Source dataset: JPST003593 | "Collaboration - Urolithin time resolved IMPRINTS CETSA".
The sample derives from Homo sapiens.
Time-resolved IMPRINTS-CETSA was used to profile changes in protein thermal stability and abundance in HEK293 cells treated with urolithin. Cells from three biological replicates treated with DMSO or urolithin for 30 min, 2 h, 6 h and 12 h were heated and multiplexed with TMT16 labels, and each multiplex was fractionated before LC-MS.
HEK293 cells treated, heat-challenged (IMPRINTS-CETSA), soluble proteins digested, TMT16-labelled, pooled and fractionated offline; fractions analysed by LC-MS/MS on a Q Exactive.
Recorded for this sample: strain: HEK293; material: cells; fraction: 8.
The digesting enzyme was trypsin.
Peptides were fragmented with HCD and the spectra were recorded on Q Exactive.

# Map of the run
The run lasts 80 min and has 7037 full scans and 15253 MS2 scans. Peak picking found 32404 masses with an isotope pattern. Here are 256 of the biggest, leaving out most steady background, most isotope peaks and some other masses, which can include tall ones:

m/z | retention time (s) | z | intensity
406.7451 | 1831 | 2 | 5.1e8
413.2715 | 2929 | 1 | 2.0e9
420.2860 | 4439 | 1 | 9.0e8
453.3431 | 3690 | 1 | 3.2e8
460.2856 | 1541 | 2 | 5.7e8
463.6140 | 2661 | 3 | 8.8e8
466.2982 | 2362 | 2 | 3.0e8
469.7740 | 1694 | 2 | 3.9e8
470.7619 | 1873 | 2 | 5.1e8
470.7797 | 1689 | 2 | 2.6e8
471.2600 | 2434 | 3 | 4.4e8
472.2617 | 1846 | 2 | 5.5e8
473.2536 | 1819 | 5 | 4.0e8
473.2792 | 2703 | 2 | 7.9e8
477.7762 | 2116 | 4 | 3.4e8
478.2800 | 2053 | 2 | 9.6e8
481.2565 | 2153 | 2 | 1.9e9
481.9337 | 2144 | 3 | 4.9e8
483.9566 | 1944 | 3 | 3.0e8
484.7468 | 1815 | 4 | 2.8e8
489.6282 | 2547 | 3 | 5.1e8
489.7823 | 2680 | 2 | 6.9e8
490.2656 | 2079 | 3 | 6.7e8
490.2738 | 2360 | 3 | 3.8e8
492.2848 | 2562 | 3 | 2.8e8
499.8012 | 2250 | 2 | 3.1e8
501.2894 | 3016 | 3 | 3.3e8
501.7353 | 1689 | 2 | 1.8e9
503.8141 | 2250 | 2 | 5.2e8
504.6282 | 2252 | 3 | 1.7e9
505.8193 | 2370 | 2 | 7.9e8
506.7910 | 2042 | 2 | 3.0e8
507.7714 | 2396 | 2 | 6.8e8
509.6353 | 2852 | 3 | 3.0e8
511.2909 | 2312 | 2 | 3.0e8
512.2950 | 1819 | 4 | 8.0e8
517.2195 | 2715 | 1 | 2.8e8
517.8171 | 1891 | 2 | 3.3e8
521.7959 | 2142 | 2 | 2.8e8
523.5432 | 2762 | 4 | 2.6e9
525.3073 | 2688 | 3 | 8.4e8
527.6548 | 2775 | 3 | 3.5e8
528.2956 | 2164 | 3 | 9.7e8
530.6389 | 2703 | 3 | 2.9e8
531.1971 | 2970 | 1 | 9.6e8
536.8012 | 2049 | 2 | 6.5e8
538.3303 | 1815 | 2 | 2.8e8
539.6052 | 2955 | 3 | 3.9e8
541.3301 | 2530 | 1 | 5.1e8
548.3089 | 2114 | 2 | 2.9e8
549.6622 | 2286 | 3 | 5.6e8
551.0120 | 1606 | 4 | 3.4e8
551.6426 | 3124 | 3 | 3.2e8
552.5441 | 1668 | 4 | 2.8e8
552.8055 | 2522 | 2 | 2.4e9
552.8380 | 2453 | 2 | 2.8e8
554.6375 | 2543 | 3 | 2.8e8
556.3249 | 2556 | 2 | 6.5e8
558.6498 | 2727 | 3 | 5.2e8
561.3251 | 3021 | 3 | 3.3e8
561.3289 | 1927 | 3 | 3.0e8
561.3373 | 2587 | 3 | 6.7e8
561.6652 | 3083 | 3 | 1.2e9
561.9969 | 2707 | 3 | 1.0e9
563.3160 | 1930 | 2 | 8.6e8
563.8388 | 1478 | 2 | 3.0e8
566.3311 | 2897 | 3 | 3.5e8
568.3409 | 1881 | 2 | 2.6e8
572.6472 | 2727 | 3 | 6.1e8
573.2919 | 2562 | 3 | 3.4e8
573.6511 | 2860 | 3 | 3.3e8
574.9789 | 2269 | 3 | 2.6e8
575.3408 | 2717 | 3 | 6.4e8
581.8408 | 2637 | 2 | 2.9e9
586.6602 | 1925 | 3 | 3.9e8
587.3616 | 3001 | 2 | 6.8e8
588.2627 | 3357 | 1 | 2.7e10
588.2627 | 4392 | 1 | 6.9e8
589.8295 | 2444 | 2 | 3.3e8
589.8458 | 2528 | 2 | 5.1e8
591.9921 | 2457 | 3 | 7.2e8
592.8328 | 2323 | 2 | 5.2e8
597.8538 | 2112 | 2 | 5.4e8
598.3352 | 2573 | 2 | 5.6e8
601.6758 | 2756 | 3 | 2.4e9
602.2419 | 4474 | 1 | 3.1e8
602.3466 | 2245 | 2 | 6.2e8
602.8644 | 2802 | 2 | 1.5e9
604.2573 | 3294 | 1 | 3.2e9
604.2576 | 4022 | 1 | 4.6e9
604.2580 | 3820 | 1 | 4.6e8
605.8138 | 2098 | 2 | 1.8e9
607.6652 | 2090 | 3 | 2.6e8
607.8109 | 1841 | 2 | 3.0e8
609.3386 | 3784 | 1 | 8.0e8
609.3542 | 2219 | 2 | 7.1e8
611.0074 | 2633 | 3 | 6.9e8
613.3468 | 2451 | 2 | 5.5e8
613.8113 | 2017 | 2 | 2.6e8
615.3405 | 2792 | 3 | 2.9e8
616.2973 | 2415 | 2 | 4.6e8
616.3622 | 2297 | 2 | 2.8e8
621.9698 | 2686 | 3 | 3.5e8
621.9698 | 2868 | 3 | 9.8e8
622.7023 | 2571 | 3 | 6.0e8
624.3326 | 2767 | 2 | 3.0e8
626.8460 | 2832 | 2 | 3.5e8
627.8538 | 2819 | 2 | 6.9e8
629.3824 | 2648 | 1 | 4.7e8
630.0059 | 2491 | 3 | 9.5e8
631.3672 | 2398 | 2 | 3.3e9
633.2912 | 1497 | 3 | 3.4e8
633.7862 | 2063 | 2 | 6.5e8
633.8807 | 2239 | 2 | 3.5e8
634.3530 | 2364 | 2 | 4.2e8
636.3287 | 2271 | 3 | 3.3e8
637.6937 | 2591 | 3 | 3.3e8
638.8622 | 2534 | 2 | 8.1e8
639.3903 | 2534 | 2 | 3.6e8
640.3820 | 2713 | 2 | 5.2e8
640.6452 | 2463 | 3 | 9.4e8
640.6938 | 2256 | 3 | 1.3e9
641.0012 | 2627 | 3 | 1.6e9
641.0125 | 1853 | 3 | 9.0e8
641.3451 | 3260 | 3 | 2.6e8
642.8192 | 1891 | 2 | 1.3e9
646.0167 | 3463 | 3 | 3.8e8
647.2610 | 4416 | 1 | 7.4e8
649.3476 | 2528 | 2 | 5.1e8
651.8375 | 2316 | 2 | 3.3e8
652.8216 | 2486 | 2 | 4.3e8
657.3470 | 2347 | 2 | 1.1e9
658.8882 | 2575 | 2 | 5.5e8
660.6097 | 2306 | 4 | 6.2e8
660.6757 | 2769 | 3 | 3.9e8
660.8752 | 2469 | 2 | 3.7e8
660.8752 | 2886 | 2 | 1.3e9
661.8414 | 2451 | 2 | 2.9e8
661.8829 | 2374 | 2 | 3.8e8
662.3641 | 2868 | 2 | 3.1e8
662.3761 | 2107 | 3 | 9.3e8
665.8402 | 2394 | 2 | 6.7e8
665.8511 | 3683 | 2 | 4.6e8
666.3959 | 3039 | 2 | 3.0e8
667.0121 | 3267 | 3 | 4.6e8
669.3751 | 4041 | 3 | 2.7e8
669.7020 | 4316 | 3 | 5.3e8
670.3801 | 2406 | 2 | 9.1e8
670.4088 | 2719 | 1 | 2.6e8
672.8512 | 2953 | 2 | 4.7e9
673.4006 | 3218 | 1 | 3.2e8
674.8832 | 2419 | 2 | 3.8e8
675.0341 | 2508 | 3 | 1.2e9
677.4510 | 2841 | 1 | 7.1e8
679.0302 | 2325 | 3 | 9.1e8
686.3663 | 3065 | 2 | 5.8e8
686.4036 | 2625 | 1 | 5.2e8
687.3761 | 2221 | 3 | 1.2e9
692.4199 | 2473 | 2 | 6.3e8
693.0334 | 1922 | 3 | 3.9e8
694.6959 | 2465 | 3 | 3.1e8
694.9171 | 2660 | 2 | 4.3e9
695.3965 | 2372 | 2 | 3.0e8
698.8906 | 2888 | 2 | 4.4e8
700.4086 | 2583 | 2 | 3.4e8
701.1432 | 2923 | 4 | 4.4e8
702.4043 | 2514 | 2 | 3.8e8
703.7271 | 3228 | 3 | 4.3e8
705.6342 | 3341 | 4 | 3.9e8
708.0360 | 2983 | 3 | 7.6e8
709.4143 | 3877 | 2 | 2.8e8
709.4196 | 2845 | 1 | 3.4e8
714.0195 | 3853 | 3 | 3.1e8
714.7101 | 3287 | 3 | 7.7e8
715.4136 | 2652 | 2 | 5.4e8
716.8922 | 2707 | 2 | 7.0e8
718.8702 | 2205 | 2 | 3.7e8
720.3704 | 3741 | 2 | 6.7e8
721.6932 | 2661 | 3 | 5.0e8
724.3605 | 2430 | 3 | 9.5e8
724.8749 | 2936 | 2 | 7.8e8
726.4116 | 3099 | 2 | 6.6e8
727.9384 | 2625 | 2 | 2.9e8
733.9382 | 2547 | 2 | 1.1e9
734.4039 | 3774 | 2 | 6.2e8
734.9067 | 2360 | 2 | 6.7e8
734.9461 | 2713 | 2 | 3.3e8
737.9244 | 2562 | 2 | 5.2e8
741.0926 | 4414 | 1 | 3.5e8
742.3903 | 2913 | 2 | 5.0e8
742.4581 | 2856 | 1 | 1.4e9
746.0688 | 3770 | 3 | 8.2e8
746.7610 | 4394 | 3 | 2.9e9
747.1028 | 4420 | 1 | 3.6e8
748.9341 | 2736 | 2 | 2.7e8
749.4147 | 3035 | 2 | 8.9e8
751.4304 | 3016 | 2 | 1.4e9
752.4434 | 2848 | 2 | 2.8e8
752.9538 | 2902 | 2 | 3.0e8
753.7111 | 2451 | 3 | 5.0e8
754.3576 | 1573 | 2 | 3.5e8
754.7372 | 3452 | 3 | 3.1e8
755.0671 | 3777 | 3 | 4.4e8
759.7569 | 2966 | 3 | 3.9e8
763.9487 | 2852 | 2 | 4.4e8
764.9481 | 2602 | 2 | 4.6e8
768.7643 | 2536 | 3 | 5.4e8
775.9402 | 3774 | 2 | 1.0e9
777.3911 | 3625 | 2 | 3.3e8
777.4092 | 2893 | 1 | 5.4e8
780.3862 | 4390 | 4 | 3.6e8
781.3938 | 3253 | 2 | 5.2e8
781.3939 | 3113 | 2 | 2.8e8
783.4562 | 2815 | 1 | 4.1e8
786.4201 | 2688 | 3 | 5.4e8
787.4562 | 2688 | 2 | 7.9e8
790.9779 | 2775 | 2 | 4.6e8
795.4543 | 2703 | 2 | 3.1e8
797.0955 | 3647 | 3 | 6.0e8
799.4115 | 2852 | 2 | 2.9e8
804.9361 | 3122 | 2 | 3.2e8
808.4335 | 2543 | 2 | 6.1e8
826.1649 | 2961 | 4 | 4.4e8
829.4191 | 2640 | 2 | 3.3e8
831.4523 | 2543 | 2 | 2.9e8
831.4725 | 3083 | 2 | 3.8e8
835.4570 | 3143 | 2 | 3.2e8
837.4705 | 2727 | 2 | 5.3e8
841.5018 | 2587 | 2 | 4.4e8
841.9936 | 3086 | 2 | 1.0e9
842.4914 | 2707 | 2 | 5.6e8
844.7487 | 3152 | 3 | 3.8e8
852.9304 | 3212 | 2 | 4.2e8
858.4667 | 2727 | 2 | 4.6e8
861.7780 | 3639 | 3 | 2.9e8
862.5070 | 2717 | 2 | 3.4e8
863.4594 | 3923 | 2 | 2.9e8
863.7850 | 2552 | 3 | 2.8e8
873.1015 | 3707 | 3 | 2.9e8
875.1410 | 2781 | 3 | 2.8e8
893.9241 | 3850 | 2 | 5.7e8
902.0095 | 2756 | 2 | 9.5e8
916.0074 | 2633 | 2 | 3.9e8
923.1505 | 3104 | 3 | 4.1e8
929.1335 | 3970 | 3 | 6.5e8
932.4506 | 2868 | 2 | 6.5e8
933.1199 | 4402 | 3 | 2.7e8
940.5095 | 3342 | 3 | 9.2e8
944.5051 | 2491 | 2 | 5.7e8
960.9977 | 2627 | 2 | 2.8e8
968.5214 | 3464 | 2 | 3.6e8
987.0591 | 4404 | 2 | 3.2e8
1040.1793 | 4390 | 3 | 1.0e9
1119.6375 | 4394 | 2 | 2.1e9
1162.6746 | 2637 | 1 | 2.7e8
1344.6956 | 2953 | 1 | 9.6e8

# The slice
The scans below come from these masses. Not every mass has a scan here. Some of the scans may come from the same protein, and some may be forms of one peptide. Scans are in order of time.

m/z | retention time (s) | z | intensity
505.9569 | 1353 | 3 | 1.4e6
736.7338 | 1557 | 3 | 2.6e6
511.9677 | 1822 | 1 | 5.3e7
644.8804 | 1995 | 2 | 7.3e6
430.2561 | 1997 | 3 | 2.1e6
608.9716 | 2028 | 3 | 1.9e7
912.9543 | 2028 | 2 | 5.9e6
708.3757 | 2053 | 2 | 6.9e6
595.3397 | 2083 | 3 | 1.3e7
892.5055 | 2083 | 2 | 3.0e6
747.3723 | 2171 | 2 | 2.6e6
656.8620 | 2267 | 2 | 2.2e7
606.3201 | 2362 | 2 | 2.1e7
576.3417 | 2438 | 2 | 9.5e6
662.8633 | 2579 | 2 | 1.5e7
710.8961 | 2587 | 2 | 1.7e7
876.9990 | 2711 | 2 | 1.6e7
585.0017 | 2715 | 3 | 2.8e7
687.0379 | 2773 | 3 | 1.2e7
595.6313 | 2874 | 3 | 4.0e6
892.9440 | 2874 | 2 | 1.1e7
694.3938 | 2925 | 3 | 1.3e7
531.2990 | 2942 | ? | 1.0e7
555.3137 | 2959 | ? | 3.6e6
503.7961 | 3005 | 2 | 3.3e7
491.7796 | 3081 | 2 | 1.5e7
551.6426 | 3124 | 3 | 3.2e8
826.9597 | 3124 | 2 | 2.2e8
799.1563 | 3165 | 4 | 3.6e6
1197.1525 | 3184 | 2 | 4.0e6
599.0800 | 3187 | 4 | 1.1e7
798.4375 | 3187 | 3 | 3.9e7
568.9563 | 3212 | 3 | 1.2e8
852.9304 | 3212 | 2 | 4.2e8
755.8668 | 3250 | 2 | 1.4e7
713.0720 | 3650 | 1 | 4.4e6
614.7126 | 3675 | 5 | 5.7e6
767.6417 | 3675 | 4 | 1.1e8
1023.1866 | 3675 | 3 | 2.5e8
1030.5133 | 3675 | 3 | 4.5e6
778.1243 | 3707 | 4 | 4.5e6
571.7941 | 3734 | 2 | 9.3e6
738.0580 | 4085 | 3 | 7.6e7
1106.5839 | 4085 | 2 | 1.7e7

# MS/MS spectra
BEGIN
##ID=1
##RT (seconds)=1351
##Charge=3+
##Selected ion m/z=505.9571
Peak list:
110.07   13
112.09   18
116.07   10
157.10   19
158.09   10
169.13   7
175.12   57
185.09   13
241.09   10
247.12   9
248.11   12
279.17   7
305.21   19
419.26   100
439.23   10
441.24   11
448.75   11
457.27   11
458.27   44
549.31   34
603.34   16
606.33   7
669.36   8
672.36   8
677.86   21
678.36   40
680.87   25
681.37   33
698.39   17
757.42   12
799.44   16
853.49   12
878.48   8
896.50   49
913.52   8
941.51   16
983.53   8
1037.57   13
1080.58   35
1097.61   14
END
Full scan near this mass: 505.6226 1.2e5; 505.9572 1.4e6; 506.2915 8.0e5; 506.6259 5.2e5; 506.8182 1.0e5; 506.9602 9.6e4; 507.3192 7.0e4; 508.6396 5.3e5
Assignment: [+304.2071]-NPSPTTRPVSR (0.90)
Peak assignments: y1 175.12; y4 458.27; y8 913.52; y8++ 457.27; y10 1097.61; y10++ 549.31; b1 419.26; b3 603.34; y1-NH3 158.09; y4-NH3 441.24; y6-NH3 698.39; y7-NH3 799.44; y8-NH3 896.50; y8-NH3++ 448.75; y9-NH3 983.53; y10-NH3 1080.58; int(PS-CO) 157.10; int(PS) 185.09; immonium R-NH3 112.09; cleaved tag 305.21

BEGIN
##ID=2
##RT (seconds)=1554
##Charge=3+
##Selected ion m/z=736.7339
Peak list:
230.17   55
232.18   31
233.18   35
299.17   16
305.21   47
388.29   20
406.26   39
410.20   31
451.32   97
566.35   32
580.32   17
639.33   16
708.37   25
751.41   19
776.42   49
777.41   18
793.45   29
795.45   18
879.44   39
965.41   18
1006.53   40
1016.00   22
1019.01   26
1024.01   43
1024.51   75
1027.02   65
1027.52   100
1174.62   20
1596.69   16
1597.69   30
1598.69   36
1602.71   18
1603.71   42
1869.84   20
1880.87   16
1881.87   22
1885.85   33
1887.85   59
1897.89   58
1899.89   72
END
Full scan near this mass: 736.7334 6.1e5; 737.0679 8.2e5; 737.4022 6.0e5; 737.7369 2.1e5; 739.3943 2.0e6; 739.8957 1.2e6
Assignment: [+304.2071]-TSSGRPPSQPNTQDK[+304.2071] (0.90)
Peak assignments: y1 451.32; y2 566.35; y4 795.45; y10++ 708.37; b1 406.26; b3 580.32; b5 793.45; b14++ 879.44; b5-NH3 776.42; int(PPSQ) 410.20; cleaved tag 305.21

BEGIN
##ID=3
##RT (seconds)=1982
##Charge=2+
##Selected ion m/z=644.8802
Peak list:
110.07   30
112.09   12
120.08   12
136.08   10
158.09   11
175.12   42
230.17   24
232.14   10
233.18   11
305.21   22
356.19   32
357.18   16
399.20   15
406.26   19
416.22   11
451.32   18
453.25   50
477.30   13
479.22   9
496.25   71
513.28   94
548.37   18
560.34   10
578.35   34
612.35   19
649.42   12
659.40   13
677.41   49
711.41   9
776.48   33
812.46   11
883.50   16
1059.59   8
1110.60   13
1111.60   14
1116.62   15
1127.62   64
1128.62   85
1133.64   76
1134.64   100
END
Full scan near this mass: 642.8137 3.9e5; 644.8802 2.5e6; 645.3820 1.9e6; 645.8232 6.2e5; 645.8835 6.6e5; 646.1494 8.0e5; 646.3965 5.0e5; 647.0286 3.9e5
Assignment: [+304.2071]-TATVVPPSGR (0.99)
Peak assignments: y1 175.12; y2 232.14; y4 416.22; y5 513.28; y6 612.35; y7 711.41; y8 812.46; y9 883.50; b1 406.26; b2 477.30; b3 578.35; b4 677.41; b5 776.48; y1-NH3 158.09; y4-NH3 399.20; y5-NH3 496.25; b3-H2O 560.34; b4-H2O 659.40; a4 649.42; immonium R-NH3 112.09; cleaved tag 305.21

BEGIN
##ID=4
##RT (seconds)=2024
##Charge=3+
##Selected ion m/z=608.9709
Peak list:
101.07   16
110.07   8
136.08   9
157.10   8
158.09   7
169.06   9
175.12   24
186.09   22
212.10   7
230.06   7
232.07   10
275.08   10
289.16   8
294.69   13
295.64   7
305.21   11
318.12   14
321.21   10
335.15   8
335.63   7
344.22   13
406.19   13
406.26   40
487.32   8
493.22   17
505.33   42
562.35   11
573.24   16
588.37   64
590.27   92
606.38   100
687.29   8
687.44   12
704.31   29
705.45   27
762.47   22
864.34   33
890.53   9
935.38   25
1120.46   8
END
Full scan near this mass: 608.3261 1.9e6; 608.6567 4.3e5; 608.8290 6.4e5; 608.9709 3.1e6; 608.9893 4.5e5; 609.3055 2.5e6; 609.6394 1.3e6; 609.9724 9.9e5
Assignment: [+304.2071]-TVTVGQAC[+57.0215]NPSAC[+57.0215]R (0.99)
Peak assignments: y1 175.12; y2 335.15; y3 406.19; y4 493.22; y5 590.27; y5++ 295.64; y6 704.31; y7 864.34; y8 935.38; y10 1120.46; b1 406.26; b2 505.33; b3 606.38; b4 705.45; b5 762.47; b6 890.53; y1-NH3 158.09; y2-NH3 318.12; y5-NH3 573.24; y6-NH3 687.29; b2-H2O 487.32; b3-H2O 588.37; b4-H2O 687.44; int(VG) 157.10; int(GQ) 186.09; int(NP) 212.10; int(AC[+57.0215]) 232.07; int(C[+57.0215]N) 275.08; immonium Q 101.07; cleaved tag 305.21

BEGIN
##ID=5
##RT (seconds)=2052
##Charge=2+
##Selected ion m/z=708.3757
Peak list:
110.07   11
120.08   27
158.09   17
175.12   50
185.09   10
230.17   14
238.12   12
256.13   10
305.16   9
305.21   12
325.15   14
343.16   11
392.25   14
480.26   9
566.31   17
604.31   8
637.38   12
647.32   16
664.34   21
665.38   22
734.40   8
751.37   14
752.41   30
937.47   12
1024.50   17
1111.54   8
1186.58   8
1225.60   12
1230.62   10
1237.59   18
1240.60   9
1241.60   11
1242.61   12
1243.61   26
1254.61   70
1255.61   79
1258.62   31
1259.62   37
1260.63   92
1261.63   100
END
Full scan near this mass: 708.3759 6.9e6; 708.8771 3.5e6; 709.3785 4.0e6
Assignment: [+304.2071]-SSSVSPSASFR (0.99)
Peak assignments: y1 175.12; y4 480.26; y6 664.34; y7 751.37; y9 937.47; y10 1024.50; b1 392.25; b3 566.31; b4 665.38; b5 752.41; y1-NH3 158.09; y2-NH3 305.16; y6-NH3 647.32; b5-H2O 734.40; a4 637.38; int(PSA-H2O) 238.12; int(PSA) 256.13; int(SPSA) 343.16; immonium F 120.08; cleaved tag 305.21

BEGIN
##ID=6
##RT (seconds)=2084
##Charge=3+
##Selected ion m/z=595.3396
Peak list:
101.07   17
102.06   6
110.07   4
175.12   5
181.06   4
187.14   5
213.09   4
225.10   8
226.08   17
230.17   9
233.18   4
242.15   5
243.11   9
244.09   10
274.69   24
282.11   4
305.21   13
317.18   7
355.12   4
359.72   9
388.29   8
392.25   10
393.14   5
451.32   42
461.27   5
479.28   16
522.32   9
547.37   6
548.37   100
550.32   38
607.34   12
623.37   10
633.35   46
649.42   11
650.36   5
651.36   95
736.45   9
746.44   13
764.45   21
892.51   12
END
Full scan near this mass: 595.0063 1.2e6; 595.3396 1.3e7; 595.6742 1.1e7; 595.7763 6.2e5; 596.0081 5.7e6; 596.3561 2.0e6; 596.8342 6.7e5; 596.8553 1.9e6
Assignment: [+304.2071]-SSATIQNETPK[+304.2071] (0.99)
Peak assignments: y1 451.32; y2 548.37; y2++ 274.69; y3 649.42; b1 392.25; b2 479.28; b3 550.32; b4 651.36; b5 764.45; b6 892.51; b2-H2O 461.27; b4-H2O 633.35; b5-H2O 746.44; a3 522.32; a4 623.37; a5 736.45; int(NE-H2O) 226.08; int(IQ) 242.15; int(QN) 243.11; int(NE) 244.09; immonium Q 101.07; immonium E 102.06; cleaved tag 305.21

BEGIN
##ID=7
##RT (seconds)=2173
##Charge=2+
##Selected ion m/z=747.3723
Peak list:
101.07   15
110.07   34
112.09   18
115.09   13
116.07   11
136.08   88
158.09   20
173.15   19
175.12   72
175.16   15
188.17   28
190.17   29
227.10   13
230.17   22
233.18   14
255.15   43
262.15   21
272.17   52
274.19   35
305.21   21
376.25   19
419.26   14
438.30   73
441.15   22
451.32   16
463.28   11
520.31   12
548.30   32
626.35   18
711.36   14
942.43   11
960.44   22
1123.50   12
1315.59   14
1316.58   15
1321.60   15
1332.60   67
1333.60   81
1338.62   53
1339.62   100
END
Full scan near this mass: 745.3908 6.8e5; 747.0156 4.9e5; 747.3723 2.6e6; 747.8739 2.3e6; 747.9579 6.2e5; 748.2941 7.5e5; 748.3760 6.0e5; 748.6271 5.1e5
Assignment: [+304.2071]-GTYSC[+57.0215]SYVPR (0.99)
Peak assignments: y1 175.12; y2 272.17; b2 463.28; b3 626.35; b6 960.44; b7 1123.50; y1-NH3 158.09; y2-NH3 255.15; b6-H2O 942.43; immonium R-NH3 112.09; immonium Y 136.08; cleaved tag 305.21

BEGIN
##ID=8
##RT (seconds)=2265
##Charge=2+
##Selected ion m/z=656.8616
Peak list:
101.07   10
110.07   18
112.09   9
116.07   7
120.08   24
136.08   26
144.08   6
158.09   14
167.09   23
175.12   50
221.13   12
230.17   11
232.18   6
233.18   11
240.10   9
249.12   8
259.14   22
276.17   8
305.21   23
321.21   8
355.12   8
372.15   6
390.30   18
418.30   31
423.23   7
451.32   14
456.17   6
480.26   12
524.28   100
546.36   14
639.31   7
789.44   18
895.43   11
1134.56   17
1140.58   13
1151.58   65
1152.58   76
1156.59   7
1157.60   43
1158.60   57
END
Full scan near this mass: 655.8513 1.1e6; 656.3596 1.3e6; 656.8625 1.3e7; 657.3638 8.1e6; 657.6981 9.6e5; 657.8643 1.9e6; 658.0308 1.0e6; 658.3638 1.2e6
Assignment: [+304.2071]-IQQN[+0.9840]TFTR (0.99)
Peak assignments: y1 175.12; y2 276.17; y3 423.23; y4 524.28; y5 639.31; y7 895.43; b1 418.30; b2 546.36; b4 789.44; y1-NH3 158.09; y2-NH3 259.14; a1 390.30; int(QQN[+0.9840]) 372.15; immonium Q 101.07; immonium R-NH3 112.09; immonium F 120.08; cleaved tag 305.21

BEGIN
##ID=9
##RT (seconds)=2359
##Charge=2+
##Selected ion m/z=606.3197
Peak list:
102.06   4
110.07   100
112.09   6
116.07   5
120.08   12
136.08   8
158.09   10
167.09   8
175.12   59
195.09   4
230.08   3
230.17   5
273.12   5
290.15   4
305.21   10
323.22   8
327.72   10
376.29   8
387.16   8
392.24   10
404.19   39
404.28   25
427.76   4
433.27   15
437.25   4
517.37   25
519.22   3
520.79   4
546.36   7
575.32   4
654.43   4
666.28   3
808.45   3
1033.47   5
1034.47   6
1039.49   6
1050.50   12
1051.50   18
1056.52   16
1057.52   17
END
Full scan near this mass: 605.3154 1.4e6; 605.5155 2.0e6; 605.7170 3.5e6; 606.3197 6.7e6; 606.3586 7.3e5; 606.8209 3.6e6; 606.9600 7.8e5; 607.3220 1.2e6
Assignment: [+304.2071]-QLFDNDR (0.99)
Peak assignments: y1 175.12; y2 290.15; y3 404.19; y4 519.22; y5 666.28; b1 433.27; b2 546.36; b4 808.45; y1-NH3 158.09; y2-NH3 273.12; y3-NH3 387.16; immonium R-NH3 112.09; immonium F 120.08; cleaved tag 305.21

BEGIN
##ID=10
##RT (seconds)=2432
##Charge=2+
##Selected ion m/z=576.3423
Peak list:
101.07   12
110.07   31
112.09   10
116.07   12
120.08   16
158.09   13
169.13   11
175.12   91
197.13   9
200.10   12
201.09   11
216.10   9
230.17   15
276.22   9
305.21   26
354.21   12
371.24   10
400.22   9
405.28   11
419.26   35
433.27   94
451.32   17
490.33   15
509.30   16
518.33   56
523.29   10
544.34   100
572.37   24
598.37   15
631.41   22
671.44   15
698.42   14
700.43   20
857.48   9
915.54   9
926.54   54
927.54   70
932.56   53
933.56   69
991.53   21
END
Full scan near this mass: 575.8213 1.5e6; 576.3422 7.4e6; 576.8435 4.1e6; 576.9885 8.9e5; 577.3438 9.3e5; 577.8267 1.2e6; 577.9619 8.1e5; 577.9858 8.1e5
Assignment: [+304.2071]-M[+15.9949]ALVLER (0.90)
Peak assignments: y1 175.12; y6 700.43; b2 523.29; y1-NH3 158.09; y3-NH3 400.22; b3-CH4SO 572.37; b4-CH4SO 671.44; parent-CH4SO++ 544.34; immonium R-NH3 112.09; cleaved tag 305.21

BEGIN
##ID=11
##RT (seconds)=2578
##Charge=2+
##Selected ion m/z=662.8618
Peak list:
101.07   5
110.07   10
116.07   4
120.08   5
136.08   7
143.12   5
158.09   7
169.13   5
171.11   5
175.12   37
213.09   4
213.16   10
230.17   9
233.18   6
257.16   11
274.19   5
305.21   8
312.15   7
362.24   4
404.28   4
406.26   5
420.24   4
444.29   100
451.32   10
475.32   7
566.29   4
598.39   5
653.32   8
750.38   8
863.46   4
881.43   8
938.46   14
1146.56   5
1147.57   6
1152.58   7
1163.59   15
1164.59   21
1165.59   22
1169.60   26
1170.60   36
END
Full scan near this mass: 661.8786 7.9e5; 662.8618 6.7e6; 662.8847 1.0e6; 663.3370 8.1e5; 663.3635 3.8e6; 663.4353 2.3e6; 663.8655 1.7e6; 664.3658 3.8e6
Assignment: [+304.2071]-TC[+57.0215]SLDGIVR (0.99)
Peak assignments: y1 175.12; y2 274.19; y4 444.29; b1 406.26; b2 566.29; b3 653.32; b5 881.43; b6 938.46; y1-NH3 158.09; y2-NH3 257.16; int(GI-CO) 143.12; int(GI) 171.11; int(IV) 213.16; cleaved tag 305.21

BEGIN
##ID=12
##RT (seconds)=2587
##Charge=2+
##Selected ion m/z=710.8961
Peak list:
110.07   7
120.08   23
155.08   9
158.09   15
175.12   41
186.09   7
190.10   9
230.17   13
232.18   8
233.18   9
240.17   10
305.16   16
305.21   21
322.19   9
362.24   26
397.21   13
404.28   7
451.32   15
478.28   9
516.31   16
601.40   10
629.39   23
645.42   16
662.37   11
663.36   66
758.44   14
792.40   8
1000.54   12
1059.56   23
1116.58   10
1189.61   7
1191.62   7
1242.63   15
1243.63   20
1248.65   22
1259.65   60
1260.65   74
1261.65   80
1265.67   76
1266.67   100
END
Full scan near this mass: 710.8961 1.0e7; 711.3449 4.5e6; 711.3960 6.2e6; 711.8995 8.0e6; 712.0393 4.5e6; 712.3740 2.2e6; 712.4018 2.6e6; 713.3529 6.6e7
Assignment: [+304.2071]-GPGIEGQGVFR (0.99)
Peak assignments: y1 175.12; y2 322.19; y4 478.28; y6 663.36; y7 792.40; y10 1059.56; b1 362.24; b3 516.31; b4 629.39; b5 758.44; b8 1000.54; y1-NH3 158.09; y2-NH3 305.16; a4 601.40; int(PGIE) 397.21; immonium F 120.08; cleaved tag 305.21

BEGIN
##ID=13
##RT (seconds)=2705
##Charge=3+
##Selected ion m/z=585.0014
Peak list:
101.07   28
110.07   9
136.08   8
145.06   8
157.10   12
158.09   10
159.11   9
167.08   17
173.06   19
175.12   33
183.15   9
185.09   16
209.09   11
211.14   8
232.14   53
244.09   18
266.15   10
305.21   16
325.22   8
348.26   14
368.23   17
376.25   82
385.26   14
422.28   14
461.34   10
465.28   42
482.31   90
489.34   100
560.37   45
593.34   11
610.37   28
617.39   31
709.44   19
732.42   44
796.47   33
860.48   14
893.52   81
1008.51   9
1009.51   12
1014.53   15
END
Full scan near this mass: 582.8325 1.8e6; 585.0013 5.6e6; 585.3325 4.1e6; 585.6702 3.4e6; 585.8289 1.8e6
Assignment: [+304.2071]-ALAGDQPSVQPPLR (0.99)
Peak assignments: y1 175.12; y3 385.26; y4 482.31; y5 610.37; y6 709.44; y7 796.47; y8 893.52; b1 376.25; b2 489.34; b3 560.37; b4 617.39; b5 732.42; b6 860.48; y1-NH3 158.09; y3-NH3 368.23; y4-NH3 465.28; y5-NH3 593.34; a1 348.26; a2 461.34; int(GD-CO) 145.06; int(PS-CO) 157.10; int(PS-H2O) 167.08; int(GD) 173.06; int(PL-CO) 183.15; int(PS) 185.09; int(PL) 211.14; int(DQ) 244.09; immonium Q 101.07; cleaved tag 305.21

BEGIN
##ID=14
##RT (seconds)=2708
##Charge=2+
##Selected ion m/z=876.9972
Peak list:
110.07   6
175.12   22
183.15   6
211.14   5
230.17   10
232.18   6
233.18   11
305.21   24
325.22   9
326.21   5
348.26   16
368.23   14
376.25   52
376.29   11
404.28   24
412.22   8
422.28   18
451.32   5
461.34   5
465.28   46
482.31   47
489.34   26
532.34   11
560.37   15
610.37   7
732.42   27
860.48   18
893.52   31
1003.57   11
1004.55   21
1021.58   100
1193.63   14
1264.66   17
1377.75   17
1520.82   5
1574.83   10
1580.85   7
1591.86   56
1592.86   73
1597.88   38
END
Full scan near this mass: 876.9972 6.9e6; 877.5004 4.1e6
The same neutral mass as scan 13, at another charge and at about the same time. The peaks in common include that scan's b2, b3, b5, b6, y1, y4, y5 and y8.
Assignment: [+304.2071]-ALAGDQPSVQPPLR (0.99)
Peak assignments: y1 175.12; y4 482.31; y5 610.37; y8 893.52; y9 1021.58; y11 1193.63; y12 1264.66; y13 1377.75; b1 376.25; b2 489.34; b3 560.37; b5 732.42; b6 860.48; y3-NH3 368.23; y4-NH3 465.28; y9-H2O 1003.57; y9-NH3 1004.55; a1 348.26; a2 461.34; int(PL-CO) 183.15; int(PL) 211.14; int(QPSV) 412.22; cleaved tag 305.21

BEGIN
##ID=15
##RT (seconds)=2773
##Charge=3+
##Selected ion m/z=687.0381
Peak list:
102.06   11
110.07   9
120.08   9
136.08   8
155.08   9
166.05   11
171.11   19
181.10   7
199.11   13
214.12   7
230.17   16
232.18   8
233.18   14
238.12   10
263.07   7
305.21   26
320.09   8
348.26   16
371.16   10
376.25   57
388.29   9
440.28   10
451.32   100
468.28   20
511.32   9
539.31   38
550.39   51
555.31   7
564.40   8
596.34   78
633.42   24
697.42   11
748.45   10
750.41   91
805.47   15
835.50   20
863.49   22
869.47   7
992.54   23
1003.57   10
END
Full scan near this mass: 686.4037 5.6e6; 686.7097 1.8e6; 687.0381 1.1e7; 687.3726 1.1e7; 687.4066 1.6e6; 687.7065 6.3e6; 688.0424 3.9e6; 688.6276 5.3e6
Assignment: [+304.2071]-AYGPGIEPTGN[+0.9840]M[+15.9949]VK[+304.2071] (0.95)
Peak assignments: y1 451.32; y2 550.39; y3 697.42; y5 869.47; b1 376.25; b2 539.31; b3 596.34; b5 750.41; b6 863.49; b7 992.54; y3-CH4SO 633.42; y4-CH4SO 748.45; y5-CH4SO 805.47; y7-CH4SO 1003.57; a1 348.26; a2 511.32; a6 835.50; int(GP) 155.08; int(GI) 171.11; int(PT-H2O) 181.10; int(PT) 199.11; int(N[+0.9840]M[+15.9949]) 263.07; int(GN[+0.9840]M[+15.9949]) 320.09; int(PTGN[+0.9840]) 371.16; immonium E 102.06; immonium Y 136.08; cleaved tag 305.21

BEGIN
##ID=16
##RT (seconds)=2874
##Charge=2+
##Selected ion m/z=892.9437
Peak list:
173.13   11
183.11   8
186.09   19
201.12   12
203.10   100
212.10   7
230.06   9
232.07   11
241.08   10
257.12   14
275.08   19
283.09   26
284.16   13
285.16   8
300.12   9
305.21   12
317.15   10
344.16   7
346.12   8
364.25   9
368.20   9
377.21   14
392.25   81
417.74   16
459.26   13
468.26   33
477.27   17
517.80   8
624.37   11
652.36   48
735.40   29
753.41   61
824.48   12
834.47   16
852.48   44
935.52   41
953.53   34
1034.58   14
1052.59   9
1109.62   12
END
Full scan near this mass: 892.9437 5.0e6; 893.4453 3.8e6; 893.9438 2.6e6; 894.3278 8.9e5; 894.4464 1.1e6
Assignment: [+304.2071]-SPYTVTVGQAC[+57.0215]NPS (0.99)
Peak assignments: y2 203.10; y3 317.15; b1 392.25; b3 652.36; b4 753.41; b5 852.48; b6 953.53; b7 1052.59; b8 1109.62; y3-NH3 300.12; b4-H2O 735.40; b5-H2O 834.47; b6-H2O 935.52; b7-H2O 1034.58; a1 364.25; a3 624.37; a5 824.48; int(TV-CO) 173.13; int(TV-H2O) 183.11; int(GQ) 186.09; int(TV) 201.12; int(NP) 212.10; int(AC[+57.0215]) 232.07; int(GQA) 257.12; int(C[+57.0215]N) 275.08; int(VGQ) 285.16; int(AC[+57.0215]N) 346.12; cleaved tag 305.21

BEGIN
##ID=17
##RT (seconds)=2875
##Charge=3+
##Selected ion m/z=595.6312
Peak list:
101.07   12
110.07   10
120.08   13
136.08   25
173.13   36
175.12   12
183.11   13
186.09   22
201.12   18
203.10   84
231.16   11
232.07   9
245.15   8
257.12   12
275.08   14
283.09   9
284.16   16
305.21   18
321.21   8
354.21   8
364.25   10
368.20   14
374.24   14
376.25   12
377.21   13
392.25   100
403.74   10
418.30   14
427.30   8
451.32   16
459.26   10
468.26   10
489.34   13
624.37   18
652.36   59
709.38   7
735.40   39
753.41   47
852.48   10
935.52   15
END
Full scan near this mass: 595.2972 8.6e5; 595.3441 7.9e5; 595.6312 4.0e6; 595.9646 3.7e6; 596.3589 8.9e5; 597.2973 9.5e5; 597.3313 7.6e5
Same neutral mass as scan 16, at another charge and at about the same time. Shared peaks include that scan's b1, b3, b4, b5 and y2.
Assignment: [+304.2071]-SPYTVTVGQAC[+57.0215]NPS (0.90)
Peak assignments: y2 203.10; b1 392.25; b3 652.36; b4 753.41; b5 852.48; b4-H2O 735.40; b6-H2O 935.52; a1 364.25; a3 624.37; int(TV-CO) 173.13; int(TV-H2O) 183.11; int(GQ) 186.09; int(TV) 201.12; int(AC[+57.0215]) 232.07; int(GQA) 257.12; int(C[+57.0215]N) 275.08; immonium Q 101.07; immonium Y 136.08; cleaved tag 305.21

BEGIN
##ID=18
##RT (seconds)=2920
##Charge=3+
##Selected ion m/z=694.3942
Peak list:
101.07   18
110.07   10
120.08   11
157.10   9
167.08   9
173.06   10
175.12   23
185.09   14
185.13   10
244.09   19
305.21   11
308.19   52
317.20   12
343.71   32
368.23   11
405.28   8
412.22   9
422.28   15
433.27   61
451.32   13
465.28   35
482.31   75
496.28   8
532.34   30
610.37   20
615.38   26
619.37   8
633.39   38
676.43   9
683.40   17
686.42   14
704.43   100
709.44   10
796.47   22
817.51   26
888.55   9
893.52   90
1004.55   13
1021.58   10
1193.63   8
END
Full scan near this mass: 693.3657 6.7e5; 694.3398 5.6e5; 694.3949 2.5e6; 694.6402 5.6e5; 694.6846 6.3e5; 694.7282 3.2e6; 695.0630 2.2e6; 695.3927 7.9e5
Relative to scan 13, this peptide measures about 328.18 Da heavier. The peaks in common include that scan's y1, y4, y5, y6, y7 and y8. Shifted by that mass: scan 13's b1 to 704.43 (b4 here), b2 to 817.51 (b5 here), b3 to 888.55 (b6 here).
Assignment: [+304.2071]-QVTALAGDQPSVQPPLR (0.99)
Peak assignments: y1 175.12; y4 482.31; y5 610.37; y6 709.44; y7 796.47; y8 893.52; y9 1021.58; y11 1193.63; b1 433.27; b2 532.34; b3 633.39; b4 704.43; b5 817.51; b6 888.55; y3-NH3 368.23; y4-NH3 465.28; y9-NH3 1004.55; b3-H2O 615.38; b4-H2O 686.42; a1 405.28; a4 676.43; int(PS-CO) 157.10; int(PS-H2O) 167.08; int(GD) 173.06; int(PS) 185.09; int(AL) 185.13; int(DQ) 244.09; int(QPSV) 412.22; immonium Q 101.07; cleaved tag 305.21

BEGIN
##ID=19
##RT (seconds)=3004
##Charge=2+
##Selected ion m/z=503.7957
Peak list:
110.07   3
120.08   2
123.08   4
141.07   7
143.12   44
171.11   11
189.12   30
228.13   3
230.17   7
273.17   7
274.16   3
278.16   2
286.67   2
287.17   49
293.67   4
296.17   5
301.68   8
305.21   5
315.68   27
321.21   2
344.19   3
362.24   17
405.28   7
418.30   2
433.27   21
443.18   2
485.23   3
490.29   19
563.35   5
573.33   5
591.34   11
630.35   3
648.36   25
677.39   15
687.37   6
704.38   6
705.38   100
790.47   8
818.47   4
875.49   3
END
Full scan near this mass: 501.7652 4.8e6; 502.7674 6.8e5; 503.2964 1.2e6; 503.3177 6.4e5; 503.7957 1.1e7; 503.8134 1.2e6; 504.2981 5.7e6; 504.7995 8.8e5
Assignment: [+304.2071]-GAGTGGLGL (0.99)
Peak assignments: y2 189.12; b1 362.24; b2 433.27; b3 490.29; b4 591.34; b5 648.36; b6 705.38; b7 818.47; b8 875.49; y2-H2O 171.11; b4-H2O 573.33; b5-H2O 630.35; b6-H2O 687.37; a2 405.28; a4 563.35; a6 677.39; a7 790.47; int(GGL) 228.13; cleaved tag 305.21

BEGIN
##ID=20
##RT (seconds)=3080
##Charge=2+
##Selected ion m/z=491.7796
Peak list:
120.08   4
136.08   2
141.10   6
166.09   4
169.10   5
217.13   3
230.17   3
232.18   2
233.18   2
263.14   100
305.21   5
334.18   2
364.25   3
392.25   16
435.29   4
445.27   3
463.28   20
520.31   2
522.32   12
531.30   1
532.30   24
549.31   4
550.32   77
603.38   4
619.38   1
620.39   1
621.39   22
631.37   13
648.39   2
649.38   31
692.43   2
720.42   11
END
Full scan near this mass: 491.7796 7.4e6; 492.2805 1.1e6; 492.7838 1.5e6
Assignment: [+304.2071]-SASVAPF (0.99)
Peak assignments: y1 166.09; y2 263.14; y3 334.18; b1 392.25; b2 463.28; b3 550.32; b4 649.38; b5 720.42; b2-H2O 445.27; b3-H2O 532.30; b4-H2O 631.37; a1 364.25; a2 435.29; a3 522.32; a4 621.39; a5 692.43; int(AP-CO) 141.10; int(AP) 169.10; immonium F 120.08; cleaved tag 305.21

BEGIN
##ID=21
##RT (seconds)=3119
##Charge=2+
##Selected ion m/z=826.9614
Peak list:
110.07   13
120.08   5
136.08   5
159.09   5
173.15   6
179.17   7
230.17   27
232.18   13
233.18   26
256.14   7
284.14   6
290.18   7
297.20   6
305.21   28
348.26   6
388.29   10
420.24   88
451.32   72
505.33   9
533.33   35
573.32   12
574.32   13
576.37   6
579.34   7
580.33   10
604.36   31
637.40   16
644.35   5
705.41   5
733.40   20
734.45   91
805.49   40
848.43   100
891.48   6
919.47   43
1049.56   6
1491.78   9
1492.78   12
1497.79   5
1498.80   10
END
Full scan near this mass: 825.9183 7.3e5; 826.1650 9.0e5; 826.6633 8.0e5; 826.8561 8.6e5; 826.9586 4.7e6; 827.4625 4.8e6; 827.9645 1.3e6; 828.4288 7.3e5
Assignment: [+304.2071]-DLAEDAPWK[+304.2071] (0.99)
Peak assignments: y1 451.32; y2 637.40; y3 734.45; y4 805.49; y6 1049.56; b1 420.24; b2 533.33; b3 604.36; b4 733.40; b5 848.43; b6 919.47; a2 505.33; a3 576.37; a4 705.41; a6 891.48; int(PW-CO) 256.14; int(PW) 284.14; immonium W 159.09; cleaved tag 305.21

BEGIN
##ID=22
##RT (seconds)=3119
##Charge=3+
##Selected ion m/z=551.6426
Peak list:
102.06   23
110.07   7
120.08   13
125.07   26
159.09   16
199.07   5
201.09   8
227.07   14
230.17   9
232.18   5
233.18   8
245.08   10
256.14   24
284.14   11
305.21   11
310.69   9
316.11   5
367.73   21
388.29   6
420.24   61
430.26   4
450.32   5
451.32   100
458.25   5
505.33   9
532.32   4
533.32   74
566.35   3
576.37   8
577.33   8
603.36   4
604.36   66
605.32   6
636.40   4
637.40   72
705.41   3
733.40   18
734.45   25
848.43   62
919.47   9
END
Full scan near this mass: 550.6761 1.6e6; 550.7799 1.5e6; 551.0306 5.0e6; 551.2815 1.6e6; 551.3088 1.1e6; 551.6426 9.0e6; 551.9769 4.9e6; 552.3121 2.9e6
The same neutral mass as scan 21, in a different charge state and at about the same time. Shared peaks include scan 21's b2, b3, b4, b5, b6, y1, y2 and y3.
Assignment: [+304.2071]-DLAEDAPWK[+304.2071] (0.99)
Peak assignments: y1 451.32; y2 637.40; y3 734.45; y3++ 367.73; b1 420.24; b2 533.32; b3 604.36; b4 733.40; b5 848.43; b6 919.47; y2-NH3++ 310.69; a2 505.33; a3 576.37; a4 705.41; int(AE) 201.09; int(ED-H2O) 227.07; int(ED) 245.08; int(PW-CO) 256.14; int(PW) 284.14; int(AED) 316.11; immonium E 102.06; immonium W 159.09; cleaved tag 305.21

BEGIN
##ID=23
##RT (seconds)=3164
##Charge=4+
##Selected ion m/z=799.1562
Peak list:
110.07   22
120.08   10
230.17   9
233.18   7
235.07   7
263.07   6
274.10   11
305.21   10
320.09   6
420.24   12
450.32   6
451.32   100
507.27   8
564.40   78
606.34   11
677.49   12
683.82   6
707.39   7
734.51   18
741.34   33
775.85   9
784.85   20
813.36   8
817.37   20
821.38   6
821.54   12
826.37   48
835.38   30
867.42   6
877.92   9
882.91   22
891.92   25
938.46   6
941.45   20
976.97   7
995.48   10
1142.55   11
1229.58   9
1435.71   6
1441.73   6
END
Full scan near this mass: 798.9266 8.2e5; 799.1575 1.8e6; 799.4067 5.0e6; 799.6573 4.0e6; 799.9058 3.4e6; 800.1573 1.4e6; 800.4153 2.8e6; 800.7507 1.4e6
Assignment: [+304.2071]-DSVTC[+57.0215]AGFSHDSTLVATGDM[+15.9949]SGLLK[+304.2071] (0.99)
Peak assignments: y1 451.32; y2 564.40; y3 677.49; y4 734.51; y5 821.54; b1 420.24; b2 507.27; b3 606.34; b4 707.39; b5 867.42; b6 938.46; b7 995.48; b8 1142.55; b9 1229.58; b10++ 683.82; b11++ 741.34; b12++ 784.85; b13++ 835.38; b14++ 891.92; b15++ 941.45; b16++ 976.97; b12-H2O++ 775.85; b13-H2O++ 826.37; b14-H2O++ 882.91; int(M[+15.9949]S) 235.07; int(DM[+15.9949]) 263.07; int(TGD) 274.10; int(GDM[+15.9949]) 320.09; immonium H 110.07; immonium F 120.08; cleaved tag 305.21

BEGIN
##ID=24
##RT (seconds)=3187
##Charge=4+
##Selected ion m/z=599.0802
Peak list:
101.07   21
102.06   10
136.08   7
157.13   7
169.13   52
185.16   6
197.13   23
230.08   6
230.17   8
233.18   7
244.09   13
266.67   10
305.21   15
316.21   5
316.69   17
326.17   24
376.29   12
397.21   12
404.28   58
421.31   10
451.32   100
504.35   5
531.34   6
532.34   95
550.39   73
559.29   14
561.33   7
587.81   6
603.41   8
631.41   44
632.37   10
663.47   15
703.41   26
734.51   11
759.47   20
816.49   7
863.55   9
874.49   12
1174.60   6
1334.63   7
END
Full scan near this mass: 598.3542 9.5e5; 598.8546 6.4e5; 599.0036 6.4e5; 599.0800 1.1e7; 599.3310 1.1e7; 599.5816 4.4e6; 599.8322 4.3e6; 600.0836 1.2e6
Assignment: [+304.2071]-VQVQDNEGC[+57.0215]PVEALVK[+304.2071] (0.99)
Peak assignments: y1 451.32; y2 550.39; y3 663.47; y4 734.51; y5 863.55; b1 404.28; b2 532.34; b3 631.41; b4 759.47; b5 874.49; b8 1174.60; b9 1334.63; a1 376.29; a2 504.35; a3 603.41; int(PV-CO) 169.13; int(PV) 197.13; int(DN) 230.08; int(QD) 244.09; int(PVE) 326.17; int(PVEA) 397.21; immonium Q 101.07; immonium E 102.06; cleaved tag 305.21

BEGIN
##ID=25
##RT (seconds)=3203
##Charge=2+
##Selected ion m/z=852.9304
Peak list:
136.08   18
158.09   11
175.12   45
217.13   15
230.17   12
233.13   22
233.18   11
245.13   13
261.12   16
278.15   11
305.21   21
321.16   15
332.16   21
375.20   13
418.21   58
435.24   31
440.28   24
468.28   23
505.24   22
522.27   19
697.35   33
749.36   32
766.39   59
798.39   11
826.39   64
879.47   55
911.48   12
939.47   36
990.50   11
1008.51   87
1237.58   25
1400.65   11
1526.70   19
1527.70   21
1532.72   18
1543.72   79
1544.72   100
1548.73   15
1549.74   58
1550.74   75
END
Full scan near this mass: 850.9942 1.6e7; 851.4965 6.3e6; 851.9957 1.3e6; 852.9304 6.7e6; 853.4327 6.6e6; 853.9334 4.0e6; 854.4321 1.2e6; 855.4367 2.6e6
Assignment: [+304.2071]-YGGDEIPFSPYR (0.99)
Peak assignments: y1 175.12; y3 435.24; y4 522.27; y6 766.39; y7 879.47; y8 1008.51; y11 1237.58; b1 468.28; b4 697.35; b5 826.39; b6 939.47; y1-NH3 158.09; y2-NH3 321.16; y3-NH3 418.21; y4-NH3 505.24; y6-NH3 749.36; y8-H2O 990.50; a1 440.28; a5 798.39; a6 911.48; int(PF-CO) 217.13; int(PY-CO) 233.13; int(PF) 245.13; int(PY) 261.12; int(PFS) 332.16; immonium Y 136.08; cleaved tag 305.21

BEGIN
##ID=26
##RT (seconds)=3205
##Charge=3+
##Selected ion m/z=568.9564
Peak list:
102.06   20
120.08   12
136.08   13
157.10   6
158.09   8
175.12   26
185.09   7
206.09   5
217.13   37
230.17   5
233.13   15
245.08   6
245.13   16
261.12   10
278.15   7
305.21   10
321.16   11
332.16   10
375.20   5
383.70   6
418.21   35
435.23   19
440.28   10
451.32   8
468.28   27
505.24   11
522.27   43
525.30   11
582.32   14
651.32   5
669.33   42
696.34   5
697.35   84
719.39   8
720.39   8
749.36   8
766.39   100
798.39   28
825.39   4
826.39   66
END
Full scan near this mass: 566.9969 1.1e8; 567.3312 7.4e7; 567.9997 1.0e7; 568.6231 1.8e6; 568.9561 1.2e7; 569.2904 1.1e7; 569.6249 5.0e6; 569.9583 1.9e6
The same neutral mass as scan 25, at another charge and at about the same time. The peaks in common include scan 25's b1, b4, b5, y1, y3, y4 and y6.
Assignment: [+304.2071]-YGGDEIPFSPYR (0.99)
Peak assignments: y1 175.12; y3 435.23; y4 522.27; y5 669.33; y6 766.39; y6++ 383.70; b1 468.28; b2 525.30; b3 582.32; b4 697.35; b5 826.39; y1-NH3 158.09; y2-NH3 321.16; y3-NH3 418.21; y4-NH3 505.24; y5-H2O 651.32; y6-NH3 749.36; a1 440.28; a5 798.39; int(SP-CO) 157.10; int(SP) 185.09; int(PF-CO) 217.13; int(PY-CO) 233.13; int(DE) 245.08; int(PF) 245.13; int(PY) 261.12; int(PFS) 332.16; immonium E 102.06; immonium F 120.08; immonium Y 136.08; cleaved tag 305.21

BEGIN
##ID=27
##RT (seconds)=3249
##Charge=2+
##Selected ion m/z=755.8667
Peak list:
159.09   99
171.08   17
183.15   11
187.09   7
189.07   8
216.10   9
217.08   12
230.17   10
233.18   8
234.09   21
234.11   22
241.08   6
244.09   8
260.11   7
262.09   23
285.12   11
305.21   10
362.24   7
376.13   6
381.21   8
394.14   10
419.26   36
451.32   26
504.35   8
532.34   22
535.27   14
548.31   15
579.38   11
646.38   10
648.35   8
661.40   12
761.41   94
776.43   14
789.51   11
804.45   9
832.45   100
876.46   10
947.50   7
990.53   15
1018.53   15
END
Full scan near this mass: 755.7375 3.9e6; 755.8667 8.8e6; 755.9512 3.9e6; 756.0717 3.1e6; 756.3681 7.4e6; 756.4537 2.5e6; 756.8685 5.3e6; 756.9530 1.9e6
Assignment: [+304.2071]-NINDAWVC[+57.0215]TN (0.99)
Peak assignments: y2 234.11; y3 394.14; b1 419.26; b2 532.34; b3 646.38; b4 761.41; b5 832.45; b6 1018.53; y2-H2O 216.10; y2-NH3 217.08; y3-H2O 376.13; a2 504.35; a5 804.45; a6 990.53; int(C[+57.0215]T-CO) 234.09; int(VC[+57.0215]) 260.11; int(C[+57.0215]T) 262.09; immonium W 159.09; cleaved tag 305.21

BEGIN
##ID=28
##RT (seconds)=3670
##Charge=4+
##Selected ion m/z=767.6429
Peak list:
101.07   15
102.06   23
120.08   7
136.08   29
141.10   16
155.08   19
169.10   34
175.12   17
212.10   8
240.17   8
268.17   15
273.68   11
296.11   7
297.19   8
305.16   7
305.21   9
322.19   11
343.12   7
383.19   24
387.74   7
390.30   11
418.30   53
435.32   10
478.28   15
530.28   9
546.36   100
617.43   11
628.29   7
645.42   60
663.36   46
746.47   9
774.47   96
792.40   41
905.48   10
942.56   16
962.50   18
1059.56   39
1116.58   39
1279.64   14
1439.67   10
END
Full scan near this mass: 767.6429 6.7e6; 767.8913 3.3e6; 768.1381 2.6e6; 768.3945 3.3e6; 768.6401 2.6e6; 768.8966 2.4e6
Against scan 12, the neutral mass is about 1646.76 Da heavier. Recurring here: scan 12's y1, y2, y4, y6, y7 and y10.
Assignment: [+304.2071]-LQVEPAVDTSGVQC[+57.0215]YGPGIEGQGVFR (0.99)
Peak assignments: y1 175.12; y2 322.19; y4 478.28; y6 663.36; y7 792.40; y8 905.48; y9 962.50; y10 1059.56; y10++ 530.28; y11 1116.58; y12 1279.64; y13 1439.67; b1 418.30; b2 546.36; b3 645.42; b4 774.47; b6 942.56; y2-NH3 305.16; a1 390.30; a3 617.43; a4 746.47; int(PA-CO) 141.10; int(GP) 155.08; int(PA) 169.10; int(GPG) 212.10; int(PAV) 268.17; int(PAVD) 383.19; immonium Q 101.07; immonium E 102.06; immonium F 120.08; immonium Y 136.08; cleaved tag 305.21

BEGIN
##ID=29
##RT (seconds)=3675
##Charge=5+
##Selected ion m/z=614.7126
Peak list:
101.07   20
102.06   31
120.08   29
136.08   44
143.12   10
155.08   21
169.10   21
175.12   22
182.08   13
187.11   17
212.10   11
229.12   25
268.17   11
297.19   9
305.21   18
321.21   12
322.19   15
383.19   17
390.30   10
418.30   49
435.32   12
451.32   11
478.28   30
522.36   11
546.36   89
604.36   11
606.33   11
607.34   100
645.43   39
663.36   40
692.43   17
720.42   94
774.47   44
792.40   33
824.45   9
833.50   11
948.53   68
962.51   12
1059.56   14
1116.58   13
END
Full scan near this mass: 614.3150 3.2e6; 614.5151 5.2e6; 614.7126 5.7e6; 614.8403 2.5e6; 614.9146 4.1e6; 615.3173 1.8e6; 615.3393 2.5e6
Assignment: [+304.2071]-LQVEPAVDTSGVQ[+0.9840]C[+57.0215]YGPGIEGQGVFR as its M+1 isotope (0.85); alternatively [+304.2071]-LQVEPAVDTSGVQC[+57.0215]YGPGIEGQGVFR as its M+2 isotope (0.05)
Peak assignments, taking the likeliest candidate: y1 175.12; y2 322.19; y4 478.28; y5 606.33; y6 663.36; y7 792.40; y9 962.51; y10 1059.56; y11 1116.58; b1 418.30; b2 546.36; b3 645.43; b4 774.47; a1 390.30; int(GP) 155.08; int(PA) 169.10; int(GPG) 212.10; int(VE) 229.12; int(PAV) 268.17; int(PAVD) 383.19; immonium Q 101.07; immonium E 102.06; immonium F 120.08; immonium Y 136.08; cleaved tag 305.21; y5 M+1 607.34

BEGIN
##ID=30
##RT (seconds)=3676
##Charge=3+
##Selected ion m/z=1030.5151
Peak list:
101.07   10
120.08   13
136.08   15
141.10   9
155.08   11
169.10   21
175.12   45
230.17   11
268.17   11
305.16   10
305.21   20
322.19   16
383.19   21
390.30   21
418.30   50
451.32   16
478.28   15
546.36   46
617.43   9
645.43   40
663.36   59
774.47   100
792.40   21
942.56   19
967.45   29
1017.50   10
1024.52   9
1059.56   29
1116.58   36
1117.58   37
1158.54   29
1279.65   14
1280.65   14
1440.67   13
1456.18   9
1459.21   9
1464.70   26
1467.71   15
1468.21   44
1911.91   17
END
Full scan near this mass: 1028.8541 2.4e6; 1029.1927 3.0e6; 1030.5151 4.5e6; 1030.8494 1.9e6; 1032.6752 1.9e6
Against scan 28, the neutral mass is about 21.98 Da heavier. Recurring here: scan 28's y1, y2, y4, y6, y7, y10, y11 and y12.
Assignment: [+304.2071]-LQVEPAVDTSGVQC[+57.0215]YGPGIEGQGVFR with a sodium ion in place of a proton (+21.982 Da) (unlocalised) (0.90)
Peak assignments: y1 175.12; y2 322.19; y4 478.28; y6 663.36; y7 792.40; y10 1059.56; y11 1116.58; y12 1279.65; y18 1911.91; y22++ 1158.54; b1 418.30; b2 546.36; b3 645.43; b4 774.47; b6 942.56; y2-NH3 305.16; a1 390.30; a3 617.43; parent-H2O+++ 1024.52; int(PA-CO) 141.10; int(GP) 155.08; int(PA) 169.10; int(PAV) 268.17; immonium Q 101.07; immonium F 120.08; immonium Y 136.08; cleaved tag 305.21; y11 M+1 1117.58; y12 M+1 1280.65

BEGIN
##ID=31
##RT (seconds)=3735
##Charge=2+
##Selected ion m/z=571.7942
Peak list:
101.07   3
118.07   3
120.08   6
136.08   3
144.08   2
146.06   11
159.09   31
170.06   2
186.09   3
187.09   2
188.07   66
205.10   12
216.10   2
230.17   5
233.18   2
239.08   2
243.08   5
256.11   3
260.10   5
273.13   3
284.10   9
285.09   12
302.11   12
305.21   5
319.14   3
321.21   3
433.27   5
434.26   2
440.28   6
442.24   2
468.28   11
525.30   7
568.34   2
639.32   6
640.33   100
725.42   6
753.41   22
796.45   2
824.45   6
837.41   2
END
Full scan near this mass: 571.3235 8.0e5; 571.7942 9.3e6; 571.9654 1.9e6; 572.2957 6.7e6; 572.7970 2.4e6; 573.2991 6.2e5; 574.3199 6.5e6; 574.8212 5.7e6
Assignment: unknown

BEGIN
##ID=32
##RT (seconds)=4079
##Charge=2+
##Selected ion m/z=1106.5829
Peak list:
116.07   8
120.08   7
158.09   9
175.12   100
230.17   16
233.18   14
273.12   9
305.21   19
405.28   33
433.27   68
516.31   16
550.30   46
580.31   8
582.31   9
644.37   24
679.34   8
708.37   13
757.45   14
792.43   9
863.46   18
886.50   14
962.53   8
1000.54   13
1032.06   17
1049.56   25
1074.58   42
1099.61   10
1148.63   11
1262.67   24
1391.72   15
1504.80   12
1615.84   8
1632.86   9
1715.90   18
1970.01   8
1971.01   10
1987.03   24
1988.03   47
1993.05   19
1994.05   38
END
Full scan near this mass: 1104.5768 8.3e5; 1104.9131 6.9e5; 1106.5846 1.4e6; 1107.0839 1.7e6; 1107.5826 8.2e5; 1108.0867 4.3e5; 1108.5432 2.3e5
Assignment: [+304.2071]-QM[+15.9949]QLENVSVALEFLDR (0.99)
Peak assignments: y1 175.12; y4 550.30; y5 679.34; y6 792.43; y7 863.46; y8 962.53; y9 1049.56; y10 1148.63; y11 1262.67; y12 1391.72; y13 1504.80; y14 1632.86; b1 433.27; b2 580.31; b3 708.37; y1-NH3 158.09; y2-NH3 273.12; y14-NH3 1615.84; y15-CH4SO 1715.90; b2-CH4SO 516.31; b3-CH4SO 644.37; b4-CH4SO 757.45; b5-CH4SO 886.50; b6-CH4SO 1000.54; b7-CH4SO 1099.61; a1 405.28; parent-CH4SO++ 1074.58; immonium F 120.08; cleaved tag 305.21

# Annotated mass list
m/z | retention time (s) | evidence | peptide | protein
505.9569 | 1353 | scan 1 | [+304.2071]-NPSPTTRPVSR | CIZ1
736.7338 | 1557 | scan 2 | [+304.2071]-TSSGRPPSQPNTQDK[+304.2071] | CIZ1
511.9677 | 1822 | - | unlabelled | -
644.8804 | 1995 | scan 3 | [+304.2071]-TATVVPPSGR | FLNA
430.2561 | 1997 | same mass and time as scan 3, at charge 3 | [+304.2071]-TATVVPPSGR | FLNA
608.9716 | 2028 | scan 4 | [+304.2071]-TVTVGQAC[+57.0215]NPSAC[+57.0215]R | FLNA
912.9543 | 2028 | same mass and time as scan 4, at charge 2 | [+304.2071]-TVTVGQAC[+57.0215]NPSAC[+57.0215]R | FLNA
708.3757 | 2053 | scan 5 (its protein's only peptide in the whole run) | [+304.2071]-SSSVSPSASFR | TLE4 (rests on one peptide)
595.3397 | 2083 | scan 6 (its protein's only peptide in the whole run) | [+304.2071]-SSATIQNETPK[+304.2071] | FAM76B (rests on one peptide)
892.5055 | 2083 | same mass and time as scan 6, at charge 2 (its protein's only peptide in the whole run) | [+304.2071]-SSATIQNETPK[+304.2071] | FAM76B (rests on one peptide)
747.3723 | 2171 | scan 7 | [+304.2071]-GTYSC[+57.0215]SYVPR | FLNA
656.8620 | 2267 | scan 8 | [+304.2071]-IQQN[+0.9840]TFTR | FLNA (or a close relative)
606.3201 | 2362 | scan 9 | [+304.2071]-QLFDNDR | NUTF2
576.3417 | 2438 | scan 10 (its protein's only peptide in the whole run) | [+304.2071]-M[+15.9949]ALVLER | TKFC (rests on one peptide)
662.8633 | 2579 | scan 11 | [+304.2071]-TC[+57.0215]SLDGIVR | AAMP
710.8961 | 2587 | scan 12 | [+304.2071]-GPGIEGQGVFR | FLNA
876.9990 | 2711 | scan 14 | [+304.2071]-ALAGDQPSVQPPLR | FLNA
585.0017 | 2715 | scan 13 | [+304.2071]-ALAGDQPSVQPPLR | FLNA
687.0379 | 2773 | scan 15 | [+304.2071]-AYGPGIEPTGN[+0.9840]M[+15.9949]VK[+304.2071] | FLNA
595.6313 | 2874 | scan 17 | [+304.2071]-SPYTVTVGQAC[+57.0215]NPS | FLNA
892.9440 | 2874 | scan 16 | [+304.2071]-SPYTVTVGQAC[+57.0215]NPS | FLNA
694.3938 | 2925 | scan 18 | [+304.2071]-QVTALAGDQPSVQPPLR | FLNA
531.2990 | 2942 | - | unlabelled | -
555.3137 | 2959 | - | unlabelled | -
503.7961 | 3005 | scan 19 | [+304.2071]-GAGTGGLGL | FLNA (or a close relative)
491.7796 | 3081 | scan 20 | [+304.2071]-SASVAPF | NUP153
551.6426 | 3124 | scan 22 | [+304.2071]-DLAEDAPWK[+304.2071] | FLNA (or a close relative)
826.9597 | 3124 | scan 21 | [+304.2071]-DLAEDAPWK[+304.2071] | FLNA (or a close relative)
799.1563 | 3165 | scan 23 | [+304.2071]-DSVTC[+57.0215]AGFSHDSTLVATGDM[+15.9949]SGLLK[+304.2071] | AAMP
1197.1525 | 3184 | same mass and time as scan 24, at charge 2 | [+304.2071]-VQVQDNEGC[+57.0215]PVEALVK[+304.2071] | FLNA
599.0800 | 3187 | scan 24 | [+304.2071]-VQVQDNEGC[+57.0215]PVEALVK[+304.2071] | FLNA
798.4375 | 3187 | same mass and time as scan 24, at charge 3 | [+304.2071]-VQVQDNEGC[+57.0215]PVEALVK[+304.2071] | FLNA
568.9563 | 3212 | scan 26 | [+304.2071]-YGGDEIPFSPYR | FLNA
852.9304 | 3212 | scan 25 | [+304.2071]-YGGDEIPFSPYR | FLNA
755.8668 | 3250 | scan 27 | [+304.2071]-NINDAWVC[+57.0215]TN | NUTF2
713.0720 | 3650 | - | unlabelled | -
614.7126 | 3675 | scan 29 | [+304.2071]-LQVEPAVDTSGVQ[+0.9840]C[+57.0215]YGPGIEGQGVFR as its M+1 isotope | FLNA
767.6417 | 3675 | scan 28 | [+304.2071]-LQVEPAVDTSGVQC[+57.0215]YGPGIEGQGVFR | FLNA
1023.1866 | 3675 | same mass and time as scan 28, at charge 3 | [+304.2071]-LQVEPAVDTSGVQC[+57.0215]YGPGIEGQGVFR | FLNA
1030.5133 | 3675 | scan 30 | [+304.2071]-LQVEPAVDTSGVQC[+57.0215]YGPGIEGQGVFR and a sodium ion in place of a proton (+21.982 Da), position not fixed by the fragments | FLNA
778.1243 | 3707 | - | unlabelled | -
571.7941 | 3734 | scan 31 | unlabelled | -
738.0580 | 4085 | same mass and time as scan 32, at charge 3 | [+304.2071]-QM[+15.9949]QLENVSVALEFLDR | FLNA (or a close relative)
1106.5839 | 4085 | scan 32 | [+304.2071]-QM[+15.9949]QLENVSVALEFLDR | FLNA (or a close relative)

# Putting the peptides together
- Scans 1 and 2: 2 peptides of Cip1-interacting zinc finger protein (CIZ1, Q9ULV3). These scans cover residues 836-846 and 861-875 of its 898 residues.
- Scans 3, 4, 7, 8, 12, 13, 14, 15, 16, 17, 18, 19, 21, 22, 24, 25, 26, 28, 29, 30 and 32: 15 peptides of Filamin-A (FLNA, P21333). These scans cover residues 34-42, 44-51, 101-116, 286-299, 468-484, 709-724, 729-738, 1094-1102, 1247-1272, 1622-1633, 1737-1753 and 1984-1993 of its 2647 residues. 4 of the peptides could also come from a close relative.
- Scans 9 and 27: 2 peptides of Nuclear transport factor 2 (NUTF2, P61970). These scans cover residues 20-26 and 107-116 of its 127 residues.
- Scans 11 and 23: 2 peptides of Angio-associated migratory cell protein (AAMP, Q13685). These scans cover residues 135-159 and 375-383 of its 434 residues.